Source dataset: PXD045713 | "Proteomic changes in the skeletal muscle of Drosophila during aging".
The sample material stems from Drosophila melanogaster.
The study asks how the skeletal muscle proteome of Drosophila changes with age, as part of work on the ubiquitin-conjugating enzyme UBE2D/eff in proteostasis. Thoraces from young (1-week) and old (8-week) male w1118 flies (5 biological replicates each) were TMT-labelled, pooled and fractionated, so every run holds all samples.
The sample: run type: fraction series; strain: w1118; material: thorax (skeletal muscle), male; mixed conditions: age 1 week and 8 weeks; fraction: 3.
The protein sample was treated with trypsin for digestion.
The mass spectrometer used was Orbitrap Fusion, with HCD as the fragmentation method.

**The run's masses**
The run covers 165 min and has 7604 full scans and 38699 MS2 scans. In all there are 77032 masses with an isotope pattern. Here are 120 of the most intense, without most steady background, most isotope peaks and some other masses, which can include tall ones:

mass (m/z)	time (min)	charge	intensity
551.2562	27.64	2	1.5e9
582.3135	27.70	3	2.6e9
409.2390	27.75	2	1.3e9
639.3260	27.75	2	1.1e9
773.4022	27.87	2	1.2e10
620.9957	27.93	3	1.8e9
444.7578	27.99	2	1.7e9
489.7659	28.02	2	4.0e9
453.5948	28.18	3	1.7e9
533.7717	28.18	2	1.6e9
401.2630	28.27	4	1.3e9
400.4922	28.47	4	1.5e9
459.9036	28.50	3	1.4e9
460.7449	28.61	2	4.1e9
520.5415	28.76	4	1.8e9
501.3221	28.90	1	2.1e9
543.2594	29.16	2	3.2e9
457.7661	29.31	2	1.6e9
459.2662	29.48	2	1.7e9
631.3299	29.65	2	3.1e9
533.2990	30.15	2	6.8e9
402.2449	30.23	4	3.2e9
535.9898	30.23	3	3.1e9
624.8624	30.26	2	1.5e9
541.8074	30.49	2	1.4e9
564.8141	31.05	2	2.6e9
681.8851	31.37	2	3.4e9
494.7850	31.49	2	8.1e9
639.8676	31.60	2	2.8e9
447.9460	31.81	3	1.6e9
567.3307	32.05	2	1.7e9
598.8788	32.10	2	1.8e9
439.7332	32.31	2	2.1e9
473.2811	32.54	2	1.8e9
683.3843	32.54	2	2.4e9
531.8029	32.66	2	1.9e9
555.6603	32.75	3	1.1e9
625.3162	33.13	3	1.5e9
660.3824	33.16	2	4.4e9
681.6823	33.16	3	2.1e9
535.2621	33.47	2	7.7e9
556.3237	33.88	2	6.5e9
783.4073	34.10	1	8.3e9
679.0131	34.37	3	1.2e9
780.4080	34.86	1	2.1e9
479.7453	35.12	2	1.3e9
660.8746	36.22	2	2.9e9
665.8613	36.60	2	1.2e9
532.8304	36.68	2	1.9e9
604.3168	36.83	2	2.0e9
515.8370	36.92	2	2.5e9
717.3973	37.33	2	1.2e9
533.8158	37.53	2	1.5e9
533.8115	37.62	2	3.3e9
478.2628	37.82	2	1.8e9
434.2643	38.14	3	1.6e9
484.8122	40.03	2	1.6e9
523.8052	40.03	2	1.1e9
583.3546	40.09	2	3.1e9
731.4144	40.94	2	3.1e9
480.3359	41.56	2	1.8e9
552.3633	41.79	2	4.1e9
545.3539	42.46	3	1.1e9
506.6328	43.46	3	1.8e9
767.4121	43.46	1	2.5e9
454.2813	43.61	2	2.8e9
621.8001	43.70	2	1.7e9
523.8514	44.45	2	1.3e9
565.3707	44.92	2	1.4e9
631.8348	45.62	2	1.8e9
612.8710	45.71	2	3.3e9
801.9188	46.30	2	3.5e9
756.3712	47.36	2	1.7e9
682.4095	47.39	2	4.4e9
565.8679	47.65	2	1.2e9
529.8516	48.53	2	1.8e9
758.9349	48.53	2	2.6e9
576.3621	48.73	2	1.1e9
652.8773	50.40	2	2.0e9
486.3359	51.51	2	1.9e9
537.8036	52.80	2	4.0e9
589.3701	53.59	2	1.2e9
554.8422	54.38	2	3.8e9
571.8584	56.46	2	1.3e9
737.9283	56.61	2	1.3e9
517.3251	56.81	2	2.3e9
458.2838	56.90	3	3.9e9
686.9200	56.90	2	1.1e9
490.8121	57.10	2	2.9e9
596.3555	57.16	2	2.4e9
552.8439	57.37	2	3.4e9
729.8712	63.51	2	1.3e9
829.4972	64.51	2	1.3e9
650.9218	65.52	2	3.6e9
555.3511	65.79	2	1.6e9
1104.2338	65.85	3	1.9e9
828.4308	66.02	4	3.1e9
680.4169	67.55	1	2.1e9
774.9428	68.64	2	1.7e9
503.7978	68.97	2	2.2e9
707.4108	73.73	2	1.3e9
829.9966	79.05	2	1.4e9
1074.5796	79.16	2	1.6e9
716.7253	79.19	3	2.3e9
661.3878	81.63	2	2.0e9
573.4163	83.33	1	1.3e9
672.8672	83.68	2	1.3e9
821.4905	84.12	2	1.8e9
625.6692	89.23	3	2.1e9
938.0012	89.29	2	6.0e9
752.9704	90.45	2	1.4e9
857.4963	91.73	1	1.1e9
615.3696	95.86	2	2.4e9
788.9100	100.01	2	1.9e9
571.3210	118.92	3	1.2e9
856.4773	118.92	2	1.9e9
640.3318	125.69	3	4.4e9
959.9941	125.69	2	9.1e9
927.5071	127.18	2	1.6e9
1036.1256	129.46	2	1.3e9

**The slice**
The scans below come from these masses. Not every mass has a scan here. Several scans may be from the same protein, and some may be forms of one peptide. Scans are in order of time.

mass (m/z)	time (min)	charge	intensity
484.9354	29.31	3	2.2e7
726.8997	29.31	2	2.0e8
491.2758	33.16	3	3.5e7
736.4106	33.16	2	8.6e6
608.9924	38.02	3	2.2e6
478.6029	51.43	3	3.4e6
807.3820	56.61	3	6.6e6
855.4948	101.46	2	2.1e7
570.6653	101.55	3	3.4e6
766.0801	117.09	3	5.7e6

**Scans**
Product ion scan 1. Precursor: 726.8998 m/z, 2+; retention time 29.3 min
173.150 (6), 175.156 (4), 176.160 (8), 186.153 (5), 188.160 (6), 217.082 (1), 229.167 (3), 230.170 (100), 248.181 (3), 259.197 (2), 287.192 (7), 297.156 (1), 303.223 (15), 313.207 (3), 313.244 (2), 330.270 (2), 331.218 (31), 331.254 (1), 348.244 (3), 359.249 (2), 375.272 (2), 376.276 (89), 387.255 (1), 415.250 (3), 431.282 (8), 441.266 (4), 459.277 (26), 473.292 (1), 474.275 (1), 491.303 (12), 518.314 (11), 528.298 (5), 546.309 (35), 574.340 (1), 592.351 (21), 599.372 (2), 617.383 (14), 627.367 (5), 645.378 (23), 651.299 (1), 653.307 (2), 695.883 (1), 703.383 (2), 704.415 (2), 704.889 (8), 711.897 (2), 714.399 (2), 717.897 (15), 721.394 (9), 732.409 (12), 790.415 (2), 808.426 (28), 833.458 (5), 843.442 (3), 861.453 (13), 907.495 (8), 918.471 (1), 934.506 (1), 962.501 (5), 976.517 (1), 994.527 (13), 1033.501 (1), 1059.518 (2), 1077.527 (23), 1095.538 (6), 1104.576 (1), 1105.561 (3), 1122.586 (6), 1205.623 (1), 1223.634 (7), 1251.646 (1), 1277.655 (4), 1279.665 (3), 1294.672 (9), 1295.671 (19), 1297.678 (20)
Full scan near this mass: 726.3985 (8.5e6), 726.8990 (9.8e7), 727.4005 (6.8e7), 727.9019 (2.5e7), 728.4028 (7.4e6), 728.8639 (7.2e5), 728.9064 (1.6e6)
Candidate sequences:
1. [+229.1629]-TQSVSETDK[+229.1629] [99%]
Labelled peaks:
217.082: internal SE
230.170: cleaved tag
303.223: a1
331.218: b1
359.249: y1-NH3
376.276: y1
431.282: a2
441.266: b2-H2O
459.277: b2
473.292: y2-H2O
474.275: y2-NH3
491.303: y2
518.314: a3
528.298: b3-H2O
546.309: b3
574.340: y3-H2O
592.351: y3
617.383: a4
627.367: b4-H2O
645.378: b4
703.383: y4-H2O
704.415: a5
714.399: b5-H2O
717.897: p-H2O^2
721.394: y4
732.409: b5
790.415: y5-H2O
808.426: y5
833.458: a6
843.442: b6-H2O
861.453: b6
907.495: y6
934.506: a7
962.501: b7
976.517: y7-H2O
994.527: y7
1059.518: b8-H2O
1077.527: b8
1104.576: y8-H2O
1105.561: y8-NH3
1122.586: y8

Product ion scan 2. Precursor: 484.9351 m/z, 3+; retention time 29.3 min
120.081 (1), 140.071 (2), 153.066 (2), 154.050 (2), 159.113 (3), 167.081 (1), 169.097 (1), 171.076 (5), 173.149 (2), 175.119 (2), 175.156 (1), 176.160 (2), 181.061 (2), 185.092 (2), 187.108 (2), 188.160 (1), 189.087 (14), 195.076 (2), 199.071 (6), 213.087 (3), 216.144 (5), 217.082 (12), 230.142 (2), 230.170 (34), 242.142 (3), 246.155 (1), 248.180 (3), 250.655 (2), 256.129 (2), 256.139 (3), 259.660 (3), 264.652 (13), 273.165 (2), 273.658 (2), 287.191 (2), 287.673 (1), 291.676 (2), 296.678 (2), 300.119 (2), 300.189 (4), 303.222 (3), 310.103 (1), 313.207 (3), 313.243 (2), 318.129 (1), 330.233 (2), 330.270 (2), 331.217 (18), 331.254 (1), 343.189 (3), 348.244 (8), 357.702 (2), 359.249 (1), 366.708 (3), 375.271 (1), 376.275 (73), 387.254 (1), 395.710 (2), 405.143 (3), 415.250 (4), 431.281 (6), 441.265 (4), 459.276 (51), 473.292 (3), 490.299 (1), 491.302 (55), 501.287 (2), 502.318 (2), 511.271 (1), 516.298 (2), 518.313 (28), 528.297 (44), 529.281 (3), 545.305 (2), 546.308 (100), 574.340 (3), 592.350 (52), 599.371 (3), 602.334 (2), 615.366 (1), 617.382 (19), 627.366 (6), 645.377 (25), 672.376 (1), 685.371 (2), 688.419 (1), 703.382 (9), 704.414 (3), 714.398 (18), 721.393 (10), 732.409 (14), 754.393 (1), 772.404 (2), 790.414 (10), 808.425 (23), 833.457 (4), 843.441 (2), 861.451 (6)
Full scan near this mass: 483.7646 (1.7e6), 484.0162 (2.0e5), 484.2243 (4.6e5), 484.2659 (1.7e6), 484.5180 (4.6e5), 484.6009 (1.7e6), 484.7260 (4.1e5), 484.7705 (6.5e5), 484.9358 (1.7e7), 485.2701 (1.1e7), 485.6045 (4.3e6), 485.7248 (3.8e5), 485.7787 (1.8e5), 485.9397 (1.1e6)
The same neutral mass as scan 1, in a different charge state and at about the same time. The peaks in common include scan 1's b4, b5, b6, y1, y2, y3, y4 and y5.
Candidate sequences:
1. [+229.1629]-TQSVSETDK[+229.1629] [99%]
Labelled peaks:
159.113: internal SV-CO
169.097: internal SV-H2O
187.108: internal SV
189.087: internal SE-CO
199.071: internal SE-H2O
217.082: internal SE
230.170: cleaved tag
246.155: y2^2
287.673: y3-H2O^2
296.678: y3^2
300.119: internal SET-H2O
303.222: a1
318.129: internal SET
331.217: b1
359.249: y1-NH3
376.275: y1
395.710: y5-H2O^2
431.281: a2
441.265: b2-H2O
459.276: b2
473.292: y2-H2O
491.302: y2
518.313: a3
528.297: b3-H2O
529.281: b3-NH3
546.308: b3
574.340: y3-H2O
592.350: y3
617.382: a4
627.366: b4-H2O
645.377: b4
703.382: y4-H2O
704.414: a5
714.398: b5-H2O
721.393: y4
732.409: b5
790.414: y5-H2O
808.425: y5
833.457: a6
843.441: b6-H2O
861.451: b6

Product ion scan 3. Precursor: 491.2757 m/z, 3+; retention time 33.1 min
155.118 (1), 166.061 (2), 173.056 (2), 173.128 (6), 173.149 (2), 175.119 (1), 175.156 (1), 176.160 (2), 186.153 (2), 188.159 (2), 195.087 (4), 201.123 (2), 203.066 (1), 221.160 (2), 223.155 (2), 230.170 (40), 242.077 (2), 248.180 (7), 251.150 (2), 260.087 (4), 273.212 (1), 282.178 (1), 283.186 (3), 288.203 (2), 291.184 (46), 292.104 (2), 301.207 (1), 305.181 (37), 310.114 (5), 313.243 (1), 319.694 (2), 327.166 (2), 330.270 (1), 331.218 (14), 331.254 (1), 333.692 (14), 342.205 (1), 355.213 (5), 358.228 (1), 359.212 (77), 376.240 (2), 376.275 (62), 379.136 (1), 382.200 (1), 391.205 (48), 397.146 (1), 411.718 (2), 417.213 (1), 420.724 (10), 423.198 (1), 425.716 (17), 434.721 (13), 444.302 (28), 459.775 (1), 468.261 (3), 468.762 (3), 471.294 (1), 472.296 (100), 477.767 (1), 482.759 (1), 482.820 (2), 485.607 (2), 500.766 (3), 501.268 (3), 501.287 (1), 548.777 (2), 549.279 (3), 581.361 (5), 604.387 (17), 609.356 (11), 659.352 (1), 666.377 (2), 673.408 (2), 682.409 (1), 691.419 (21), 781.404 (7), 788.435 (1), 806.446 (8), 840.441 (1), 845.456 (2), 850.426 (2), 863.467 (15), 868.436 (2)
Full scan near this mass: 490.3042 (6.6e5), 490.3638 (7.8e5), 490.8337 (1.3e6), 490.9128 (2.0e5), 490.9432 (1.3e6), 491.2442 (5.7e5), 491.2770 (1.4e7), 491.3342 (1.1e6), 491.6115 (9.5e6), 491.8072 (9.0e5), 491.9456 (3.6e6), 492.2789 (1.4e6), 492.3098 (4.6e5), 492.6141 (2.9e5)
Candidate sequences:
1. [+229.1629]-EIHGDSLDK[+229.1629] [99%]
Labelled peaks:
173.056: internal GD
173.128: internal SL-CO
195.087: internal HG
201.123: internal SL
203.066: internal DS
223.155: internal IH-CO
230.170: cleaved tag
242.077: internal GDS-H2O
251.150: internal IH
260.087: internal GDS
305.181: b3^2
310.114: internal HGD
331.218: a1
333.692: b4^2
359.212: b1
376.275: y1
382.200: b5-H2O^2
391.205: b5^2
397.146: internal HGDS
423.198: internal IHGD
425.716: b6-H2O^2
434.721: b6^2
444.302: a2
472.296: b2
500.766: y7^2
501.268: y7^2 isotope
548.777: b8^2
581.361: a3
604.387: y3
609.356: b3
666.377: b4
673.408: y4-H2O
691.419: y4
781.404: b5
788.435: y5-H2O
806.446: y5
840.441: a6
845.456: y6-H2O
850.426: b6-H2O
863.467: y6
868.436: b6

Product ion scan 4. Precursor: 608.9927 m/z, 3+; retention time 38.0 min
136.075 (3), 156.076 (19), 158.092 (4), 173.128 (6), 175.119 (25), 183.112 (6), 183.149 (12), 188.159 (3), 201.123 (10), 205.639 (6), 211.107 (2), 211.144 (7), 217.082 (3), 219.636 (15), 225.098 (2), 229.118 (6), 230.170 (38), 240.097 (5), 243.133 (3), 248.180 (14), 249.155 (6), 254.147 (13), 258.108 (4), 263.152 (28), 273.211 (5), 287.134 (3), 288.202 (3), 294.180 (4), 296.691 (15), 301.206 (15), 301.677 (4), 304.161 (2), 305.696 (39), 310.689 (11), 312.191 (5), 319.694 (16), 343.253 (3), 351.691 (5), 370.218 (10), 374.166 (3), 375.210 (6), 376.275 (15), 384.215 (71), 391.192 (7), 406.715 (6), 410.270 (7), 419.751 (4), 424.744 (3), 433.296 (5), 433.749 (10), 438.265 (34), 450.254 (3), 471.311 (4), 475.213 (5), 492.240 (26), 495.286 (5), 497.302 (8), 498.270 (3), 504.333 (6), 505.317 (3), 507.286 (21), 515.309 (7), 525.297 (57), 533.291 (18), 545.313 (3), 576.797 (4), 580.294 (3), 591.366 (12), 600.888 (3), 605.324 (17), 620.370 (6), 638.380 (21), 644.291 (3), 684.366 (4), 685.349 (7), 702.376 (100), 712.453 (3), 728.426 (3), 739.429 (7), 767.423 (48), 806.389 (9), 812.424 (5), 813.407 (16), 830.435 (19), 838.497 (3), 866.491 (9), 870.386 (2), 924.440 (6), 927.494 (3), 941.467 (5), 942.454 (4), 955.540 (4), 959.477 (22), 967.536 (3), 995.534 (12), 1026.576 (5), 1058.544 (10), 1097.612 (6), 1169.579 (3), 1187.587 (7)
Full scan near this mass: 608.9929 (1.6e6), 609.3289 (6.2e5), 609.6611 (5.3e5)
Candidate sequences:
1. [+229.1629]-AHSIEVEQPLTSER [99%]
Labelled peaks:
158.092: y1-NH3
173.128: internal SI-CO
175.119: y1
183.112: internal SI-H2O
183.149: internal PL-CO
201.123: internal SI
211.107: internal EV-H2O
211.144: internal PL
217.082: internal SE
219.636: b2^2
225.098: internal HS
229.118: internal EV
230.170: cleaved tag
240.097: internal EQ-H2O
243.133: internal IE
254.147: b3-H2O^2
258.108: internal EQ
263.152: b3^2
273.211: a1
287.134: y2-NH3
294.180: internal PLT-H2O
301.206: b1
304.161: y2
310.689: b4-H2O^2
312.191: internal PLT
319.694: b4^2
351.691: y6^2
374.166: y3-NH3
375.210: b5-H2O^2
384.215: b5^2
391.192: y3
406.715: y7-H2O^2
410.270: a2
424.744: b6-H2O^2
433.749: b6^2
438.265: b2
475.213: y4-NH3
492.240: y4
497.302: a3
498.270: b7^2
507.286: b3-H2O
525.297: b3
605.324: y5
620.370: b4-H2O
638.380: b4
684.366: y6-H2O
685.349: y6-NH3
702.376: y6
739.429: a5
767.423: b5
812.424: y7-H2O
813.407: y7-NH3
830.435: y7
838.497: a6
866.491: b6
941.467: y8-H2O
942.454: y8-NH3
959.477: y8
967.536: a7
995.534: b7
1058.544: y9
1169.579: y10-H2O
1187.587: y10

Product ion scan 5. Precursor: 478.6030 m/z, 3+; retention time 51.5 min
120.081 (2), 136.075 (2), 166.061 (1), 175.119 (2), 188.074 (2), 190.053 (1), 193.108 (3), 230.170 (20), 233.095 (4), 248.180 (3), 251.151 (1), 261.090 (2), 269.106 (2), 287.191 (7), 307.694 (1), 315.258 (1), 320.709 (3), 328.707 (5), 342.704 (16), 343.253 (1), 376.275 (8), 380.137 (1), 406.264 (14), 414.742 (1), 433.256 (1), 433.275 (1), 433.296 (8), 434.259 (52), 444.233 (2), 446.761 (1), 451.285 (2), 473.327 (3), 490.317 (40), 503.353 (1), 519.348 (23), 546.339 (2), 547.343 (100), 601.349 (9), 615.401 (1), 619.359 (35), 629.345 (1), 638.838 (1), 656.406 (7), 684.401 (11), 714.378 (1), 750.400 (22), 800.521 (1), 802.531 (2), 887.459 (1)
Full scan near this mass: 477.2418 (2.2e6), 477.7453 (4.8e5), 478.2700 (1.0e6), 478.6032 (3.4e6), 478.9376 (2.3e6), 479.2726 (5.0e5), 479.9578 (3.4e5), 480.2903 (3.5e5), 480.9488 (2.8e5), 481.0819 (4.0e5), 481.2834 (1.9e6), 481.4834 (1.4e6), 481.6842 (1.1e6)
Candidate sequences:
1. [+229.1629]-GFLHMEGGK[+229.1629] [99%]
Labelled peaks:
120.081: Imm-F
230.170: cleaved tag
233.095: internal ME-CO
251.151: internal LH
261.090: internal ME
269.106: internal HM
287.191: b1
342.704: b4^2
376.275: y1
406.264: a2
433.296: y2
434.259: b2
444.233: y6^2
490.317: y3
519.348: a3
547.343: b3
601.349: y4-H2O
619.359: y4
656.406: a4
684.401: b4
750.400: y5
887.459: y6

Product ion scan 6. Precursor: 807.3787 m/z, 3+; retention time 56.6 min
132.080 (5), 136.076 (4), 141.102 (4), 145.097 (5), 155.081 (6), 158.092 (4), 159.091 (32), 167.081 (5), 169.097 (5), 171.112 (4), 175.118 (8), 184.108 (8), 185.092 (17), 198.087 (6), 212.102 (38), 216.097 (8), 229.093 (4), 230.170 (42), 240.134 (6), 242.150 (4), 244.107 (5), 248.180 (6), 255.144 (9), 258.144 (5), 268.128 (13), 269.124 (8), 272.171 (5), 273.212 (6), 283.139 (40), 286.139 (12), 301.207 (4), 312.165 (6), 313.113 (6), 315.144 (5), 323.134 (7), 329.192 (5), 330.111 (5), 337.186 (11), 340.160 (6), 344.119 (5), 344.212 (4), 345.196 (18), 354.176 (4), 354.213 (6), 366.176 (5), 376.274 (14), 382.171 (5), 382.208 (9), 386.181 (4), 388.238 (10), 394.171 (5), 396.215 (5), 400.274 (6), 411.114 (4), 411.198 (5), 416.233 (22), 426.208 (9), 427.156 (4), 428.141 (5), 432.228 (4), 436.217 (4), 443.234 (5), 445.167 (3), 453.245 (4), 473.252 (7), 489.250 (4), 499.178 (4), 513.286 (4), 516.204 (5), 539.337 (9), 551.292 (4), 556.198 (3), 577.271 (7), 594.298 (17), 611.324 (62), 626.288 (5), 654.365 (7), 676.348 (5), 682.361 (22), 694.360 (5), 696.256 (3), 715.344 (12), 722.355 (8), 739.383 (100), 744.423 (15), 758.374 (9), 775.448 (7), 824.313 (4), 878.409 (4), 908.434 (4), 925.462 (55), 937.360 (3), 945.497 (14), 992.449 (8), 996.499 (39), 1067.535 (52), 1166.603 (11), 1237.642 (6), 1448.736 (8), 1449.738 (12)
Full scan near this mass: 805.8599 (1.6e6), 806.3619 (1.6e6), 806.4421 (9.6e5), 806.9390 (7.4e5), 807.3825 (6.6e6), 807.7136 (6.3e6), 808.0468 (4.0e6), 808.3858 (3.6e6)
Candidate sequences:
1. [+42.0106]-AATNNDGGTQPNAVAAWGAPANGPR [99%]
Labelled peaks:
141.102: internal AP-CO
155.081: internal GP
158.092: y1-NH3
159.091: Imm-W
167.081: b2-H2O
169.097: internal AP
171.112: internal AV
175.118: y1
184.108: internal PN-CO
185.092: b2
198.087: internal TN-H2O
212.102: internal PN
216.097: internal TN
229.093: internal NN
240.134: internal APA
242.150: internal AVA
244.107: internal WG
255.144: y2-NH3
258.144: a3
268.128: b3-H2O
269.124: internal NGP
272.171: y2
283.139: internal PNA
286.139: b3
312.165: y3-NH3
315.144: internal AWG
329.192: y3
340.160: internal QPN
344.119: internal NND
354.176: internal APAN
382.171: b4-H2O
382.208: internal PNAV
386.181: internal AAWG
411.198: internal QPNA
426.208: y4-NH3
443.234: y4
445.167: internal TNND
453.245: internal PNAVA
594.298: y6-NH3
611.324: y6
676.348: y14^2
682.361: y7
722.355: y8-NH3
739.383: y8
908.434: y9-NH3
925.462: y9
996.499: y10
1067.535: y11
1166.603: y12
1237.642: y13
1448.736: y15
1449.738: y15 isotope
Likely interfering peptide: [+229.1629]-SDGPEYNVDGLVPGHDYK[+229.1629] [z=3] - y1 376.274, b2 432.228, b3 489.250, y2 539.337, y3 654.365, b5 715.344, b6 878.409, y6 945.497, b7 992.449

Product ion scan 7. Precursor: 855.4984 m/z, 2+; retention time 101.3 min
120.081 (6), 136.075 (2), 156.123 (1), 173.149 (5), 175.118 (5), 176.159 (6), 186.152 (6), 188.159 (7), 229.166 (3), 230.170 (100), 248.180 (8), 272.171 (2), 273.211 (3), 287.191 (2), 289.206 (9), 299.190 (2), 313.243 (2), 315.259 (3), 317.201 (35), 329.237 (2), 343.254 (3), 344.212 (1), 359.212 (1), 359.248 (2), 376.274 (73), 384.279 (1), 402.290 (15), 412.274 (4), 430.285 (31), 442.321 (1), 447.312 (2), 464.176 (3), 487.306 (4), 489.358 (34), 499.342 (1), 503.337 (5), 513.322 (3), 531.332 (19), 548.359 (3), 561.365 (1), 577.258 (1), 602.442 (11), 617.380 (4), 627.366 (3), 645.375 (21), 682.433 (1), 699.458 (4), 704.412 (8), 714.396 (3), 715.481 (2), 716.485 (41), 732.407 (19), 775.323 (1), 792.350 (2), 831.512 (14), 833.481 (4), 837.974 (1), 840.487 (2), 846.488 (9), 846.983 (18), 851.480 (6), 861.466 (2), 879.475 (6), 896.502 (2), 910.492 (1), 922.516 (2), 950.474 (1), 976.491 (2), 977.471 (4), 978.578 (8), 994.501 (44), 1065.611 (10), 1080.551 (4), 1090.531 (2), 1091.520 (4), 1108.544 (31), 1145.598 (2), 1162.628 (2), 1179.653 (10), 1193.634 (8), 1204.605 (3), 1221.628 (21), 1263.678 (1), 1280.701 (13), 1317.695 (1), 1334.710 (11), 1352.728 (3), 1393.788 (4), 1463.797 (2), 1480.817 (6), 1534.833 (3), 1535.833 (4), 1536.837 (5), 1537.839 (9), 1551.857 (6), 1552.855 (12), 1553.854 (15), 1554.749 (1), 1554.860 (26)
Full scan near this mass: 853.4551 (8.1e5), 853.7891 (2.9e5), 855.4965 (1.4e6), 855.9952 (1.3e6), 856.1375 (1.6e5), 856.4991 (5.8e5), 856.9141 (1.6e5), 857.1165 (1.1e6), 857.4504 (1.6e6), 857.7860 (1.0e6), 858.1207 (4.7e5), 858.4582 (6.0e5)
Candidate sequences:
1. [+229.1629]-SLTNSFDNLLK[+229.1629] [99%]
Labelled peaks:
120.081: Imm-F
230.170: cleaved tag
289.206: a1
317.201: b1
359.248: y1-NH3
376.274: y1
402.290: a2
412.274: b2-H2O
430.285: b2
464.176: internal NSFD
489.358: y2
503.337: a3
513.322: b3-H2O
531.332: b3
602.442: y3
617.380: a4
627.366: b4-H2O
645.375: b4
699.458: y4-NH3
704.412: a5
714.396: b5-H2O
716.485: y4
732.407: b5
831.512: y5
846.488: p-H2O^2
846.983: p-NH3^2
851.480: a6
861.466: b6-H2O
879.475: b6
976.491: b7-H2O
977.471: b7-NH3
978.578: y6
994.501: b7
1065.611: y7
1080.551: a8
1090.531: b8-H2O
1091.520: b8-NH3
1108.544: b8
1162.628: y8-NH3
1179.653: y8
1193.634: a9
1204.605: b9-NH3
1221.628: b9
1263.678: y9-NH3
1280.701: y9
1317.695: b10-NH3
1334.710: b10
1393.788: y10

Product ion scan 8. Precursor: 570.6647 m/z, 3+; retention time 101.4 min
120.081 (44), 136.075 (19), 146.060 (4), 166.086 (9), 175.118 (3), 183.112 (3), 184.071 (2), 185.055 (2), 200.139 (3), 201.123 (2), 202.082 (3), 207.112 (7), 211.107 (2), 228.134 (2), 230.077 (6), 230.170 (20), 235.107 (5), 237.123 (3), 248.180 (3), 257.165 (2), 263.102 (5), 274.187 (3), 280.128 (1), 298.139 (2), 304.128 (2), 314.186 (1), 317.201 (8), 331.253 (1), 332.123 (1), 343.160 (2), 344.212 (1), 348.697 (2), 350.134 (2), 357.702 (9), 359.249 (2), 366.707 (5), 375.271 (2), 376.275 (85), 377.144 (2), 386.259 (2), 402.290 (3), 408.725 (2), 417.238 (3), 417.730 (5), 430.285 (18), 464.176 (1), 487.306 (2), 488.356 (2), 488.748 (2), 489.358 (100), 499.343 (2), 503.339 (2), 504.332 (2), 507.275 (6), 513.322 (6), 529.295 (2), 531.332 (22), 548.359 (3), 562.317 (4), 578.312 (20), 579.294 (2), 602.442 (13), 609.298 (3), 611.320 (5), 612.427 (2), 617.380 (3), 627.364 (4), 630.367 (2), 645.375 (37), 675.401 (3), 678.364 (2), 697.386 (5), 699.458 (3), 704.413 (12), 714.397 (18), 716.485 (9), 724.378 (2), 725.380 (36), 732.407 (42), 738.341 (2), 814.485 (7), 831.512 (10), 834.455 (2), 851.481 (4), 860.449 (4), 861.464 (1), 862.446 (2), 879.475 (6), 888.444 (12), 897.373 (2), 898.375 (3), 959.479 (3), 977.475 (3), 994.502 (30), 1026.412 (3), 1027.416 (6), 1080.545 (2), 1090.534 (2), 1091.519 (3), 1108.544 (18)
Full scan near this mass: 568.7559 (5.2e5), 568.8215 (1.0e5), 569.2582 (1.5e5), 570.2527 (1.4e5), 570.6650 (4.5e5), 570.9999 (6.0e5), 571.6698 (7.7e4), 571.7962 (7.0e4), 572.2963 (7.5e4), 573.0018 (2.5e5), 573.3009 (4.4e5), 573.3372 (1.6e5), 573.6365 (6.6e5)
The same neutral mass as scan 7, at another charge and at about the same time. The peaks in common include scan 7's b6, b7, b8, y1, y2, y3, y4 and y5.
Candidate sequences:
1. [+229.1629]-SLTNSFDNLLK[+229.1629] [99%]
Labelled peaks:
120.081: Imm-F
184.071: internal NS-H2O
200.139: internal NL-CO
202.082: internal NS
207.112: internal SF-CO
228.134: internal NL
230.077: internal DN
230.170: cleaved tag
235.107: internal SF
263.102: internal FD
317.201: b1
332.123: internal SFD-H2O
343.160: internal DNL
350.134: internal SFD
359.249: y1-NH3
376.275: y1
377.144: internal FDN
402.290: a2
430.285: b2
464.176: internal NSFD
489.358: y2
503.339: a3
513.322: b3-H2O
531.332: b3
602.442: y3
617.380: a4
627.364: b4-H2O
645.375: b4
699.458: y4-NH3
704.413: a5
714.397: b5-H2O
716.485: y4
732.407: b5
814.485: y5-NH3
831.512: y5
851.481: a6
861.464: b6-H2O
862.446: b6-NH3
879.475: b6
977.475: b7-NH3
994.502: b7
1080.545: a8
1090.534: b8-H2O
1091.519: b8-NH3
1108.544: b8

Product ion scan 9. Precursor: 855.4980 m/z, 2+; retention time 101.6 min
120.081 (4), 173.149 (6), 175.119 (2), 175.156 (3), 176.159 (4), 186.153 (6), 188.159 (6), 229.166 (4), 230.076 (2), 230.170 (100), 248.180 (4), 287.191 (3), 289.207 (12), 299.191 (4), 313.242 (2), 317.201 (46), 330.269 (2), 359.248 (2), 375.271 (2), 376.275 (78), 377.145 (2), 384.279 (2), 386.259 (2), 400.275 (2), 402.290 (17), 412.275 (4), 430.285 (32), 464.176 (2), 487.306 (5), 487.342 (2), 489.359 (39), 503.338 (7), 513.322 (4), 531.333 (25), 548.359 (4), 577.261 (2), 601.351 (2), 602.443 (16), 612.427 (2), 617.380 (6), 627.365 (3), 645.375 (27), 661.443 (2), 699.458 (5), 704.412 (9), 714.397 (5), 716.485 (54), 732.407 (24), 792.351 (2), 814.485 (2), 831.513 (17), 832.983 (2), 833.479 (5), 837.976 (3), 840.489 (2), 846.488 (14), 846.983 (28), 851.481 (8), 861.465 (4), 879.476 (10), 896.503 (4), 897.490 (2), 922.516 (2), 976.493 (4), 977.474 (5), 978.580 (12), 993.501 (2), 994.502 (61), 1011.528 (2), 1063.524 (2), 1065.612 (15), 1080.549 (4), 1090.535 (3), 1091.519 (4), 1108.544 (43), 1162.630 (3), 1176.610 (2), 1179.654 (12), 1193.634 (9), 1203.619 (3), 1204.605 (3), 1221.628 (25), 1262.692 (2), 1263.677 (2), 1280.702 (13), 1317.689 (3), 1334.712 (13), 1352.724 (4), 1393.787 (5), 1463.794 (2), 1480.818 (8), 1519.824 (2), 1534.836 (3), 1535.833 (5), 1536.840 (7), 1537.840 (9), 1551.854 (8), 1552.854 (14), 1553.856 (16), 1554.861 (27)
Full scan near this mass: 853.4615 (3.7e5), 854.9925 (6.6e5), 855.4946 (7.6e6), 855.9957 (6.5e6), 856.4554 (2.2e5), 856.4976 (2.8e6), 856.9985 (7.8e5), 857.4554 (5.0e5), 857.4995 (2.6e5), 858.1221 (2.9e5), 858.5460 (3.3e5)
The same precursor as scan 7 and at about the same time. The peaks in common include that scan's y3, y4, y5, y6, y7, y8, y9 and y10.
Candidate sequences:
1. [+229.1629]-SLTNSFDNLLK[+229.1629] [99%]
Labelled peaks:
120.081: Imm-F
230.076: internal DN
230.170: cleaved tag
289.207: a1
317.201: b1
359.248: y1-NH3
376.275: y1
377.145: internal FDN
402.290: a2
412.275: b2-H2O
430.285: b2
464.176: internal NSFD
489.359: y2
503.338: a3
513.322: b3-H2O
531.333: b3
602.443: y3
617.380: a4
627.365: b4-H2O
645.375: b4
699.458: y4-NH3
704.412: a5
714.397: b5-H2O
716.485: y4
732.407: b5
814.485: y5-NH3
831.513: y5
846.488: p-H2O^2
846.983: p-NH3^2
851.481: a6
861.465: b6-H2O
879.476: b6
976.493: b7-H2O
977.474: b7-NH3
978.580: y6
994.502: b7
1065.612: y7
1080.549: a8
1090.535: b8-H2O
1091.519: b8-NH3
1108.544: b8
1162.630: y8-NH3
1179.654: y8
1193.634: a9
1203.619: b9-H2O
1204.605: b9-NH3
1221.628: b9
1262.692: y9-H2O
1263.677: y9-NH3
1280.702: y9
1317.689: b10-NH3
1334.712: b10
1393.787: y10

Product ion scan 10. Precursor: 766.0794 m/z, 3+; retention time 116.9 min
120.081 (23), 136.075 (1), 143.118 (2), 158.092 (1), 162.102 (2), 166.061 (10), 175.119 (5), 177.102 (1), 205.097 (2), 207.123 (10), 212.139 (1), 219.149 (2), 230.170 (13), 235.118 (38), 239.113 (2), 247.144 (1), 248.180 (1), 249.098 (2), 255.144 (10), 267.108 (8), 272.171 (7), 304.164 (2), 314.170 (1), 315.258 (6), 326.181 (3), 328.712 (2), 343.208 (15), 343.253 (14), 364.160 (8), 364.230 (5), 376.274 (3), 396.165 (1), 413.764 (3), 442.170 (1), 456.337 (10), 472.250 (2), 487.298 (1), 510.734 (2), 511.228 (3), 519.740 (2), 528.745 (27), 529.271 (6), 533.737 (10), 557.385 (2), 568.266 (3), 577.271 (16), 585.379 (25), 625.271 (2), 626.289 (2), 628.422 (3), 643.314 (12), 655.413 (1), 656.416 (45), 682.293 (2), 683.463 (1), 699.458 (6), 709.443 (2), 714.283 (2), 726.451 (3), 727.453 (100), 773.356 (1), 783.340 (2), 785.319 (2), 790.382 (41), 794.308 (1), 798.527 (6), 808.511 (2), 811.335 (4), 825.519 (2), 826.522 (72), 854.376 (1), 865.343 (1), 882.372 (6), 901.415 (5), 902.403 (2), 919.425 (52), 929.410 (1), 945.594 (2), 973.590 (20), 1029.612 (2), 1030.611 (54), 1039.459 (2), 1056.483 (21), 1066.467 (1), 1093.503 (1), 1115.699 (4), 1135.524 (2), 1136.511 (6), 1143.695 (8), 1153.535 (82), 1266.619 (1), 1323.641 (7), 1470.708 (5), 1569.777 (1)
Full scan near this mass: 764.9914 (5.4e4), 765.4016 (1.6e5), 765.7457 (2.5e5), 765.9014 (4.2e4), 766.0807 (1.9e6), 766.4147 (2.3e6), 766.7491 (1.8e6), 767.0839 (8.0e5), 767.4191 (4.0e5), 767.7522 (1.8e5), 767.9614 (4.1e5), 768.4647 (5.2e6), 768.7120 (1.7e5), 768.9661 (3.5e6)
Candidate sequences:
1. [+229.1629]-ILEAAVFGIPHEFNGEAPR [99%]
Labelled peaks:
120.081: Imm-F
158.092: y1-NH3
175.119: y1
177.102: internal FG-CO
205.097: internal FG
207.123: internal PH-CO
219.149: internal VF-CO
230.170: cleaved tag
235.118: internal PH
239.113: internal HE-CO
247.144: internal VF
249.098: internal HE-H2O
255.144: y2-NH3
267.108: internal HE
272.171: y2
304.164: internal VFG
314.170: internal LEA
315.258: a1
326.181: y3-NH3
343.208: y3
343.253: b1
364.160: internal PHE
456.337: b2
472.250: y4
511.228: internal PHEF
519.740: y9-H2O^2
528.745: y9^2
529.271: y5
557.385: a3
568.266: y10-H2O^2
577.271: y10^2
585.379: b3
625.271: internal PHEFN
626.289: y6-NH3
628.422: a4
643.314: y6
656.416: b4
682.293: internal PHEFNG
699.458: a5
709.443: b5-H2O
727.453: b5
773.356: y7-NH3
790.382: y7
798.527: a6
808.511: b6-H2O
826.522: b6
901.415: y8-H2O
902.403: y8-NH3
919.425: y8
945.594: a7
973.590: b7
1030.611: b8
1039.459: y9-NH3
1056.483: y9
1115.699: a9
1135.524: y10-H2O
1136.511: y10-NH3
1143.695: b9
1153.535: y10
1266.619: y11
1323.641: y12
1470.708: y13
1569.777: y14

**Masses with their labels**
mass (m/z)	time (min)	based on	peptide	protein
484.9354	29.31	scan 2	[+229.1629]-TQSVSETDK[+229.1629]	pdgy
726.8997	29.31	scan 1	[+229.1629]-TQSVSETDK[+229.1629]	pdgy
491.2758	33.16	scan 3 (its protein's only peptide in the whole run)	[+229.1629]-EIHGDSLDK[+229.1629]	anon-37B-2 (rests on one peptide)
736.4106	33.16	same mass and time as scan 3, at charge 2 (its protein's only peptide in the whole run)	[+229.1629]-EIHGDSLDK[+229.1629]	anon-37B-2 (rests on one peptide)
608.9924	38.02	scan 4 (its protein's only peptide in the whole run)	[+229.1629]-AHSIEVEQPLTSER	MIP04191p (Q9VXV2) (rests on one peptide)
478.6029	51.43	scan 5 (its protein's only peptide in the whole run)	[+229.1629]-GFLHMEGGK[+229.1629]	Rh50 (rests on one peptide)
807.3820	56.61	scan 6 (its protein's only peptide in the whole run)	[+42.0106]-AATNNDGGTQPNAVAAWGAPANGPR	snu (rests on one peptide)
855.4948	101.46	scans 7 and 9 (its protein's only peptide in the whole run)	[+229.1629]-SLTNSFDNLLK[+229.1629]	plx (rests on one peptide)
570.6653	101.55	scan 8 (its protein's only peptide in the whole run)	[+229.1629]-SLTNSFDNLLK[+229.1629]	plx (rests on one peptide)
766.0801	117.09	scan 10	[+229.1629]-ILEAAVFGIPHEFNGEAPR	pdgy

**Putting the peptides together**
- Scans 1, 2 and 10: 2 peptides of Luciferin 4-monooxygenase (pdgy, Q9VXZ8). These scans cover residues 43-51 and 520-538 of its 597 residues.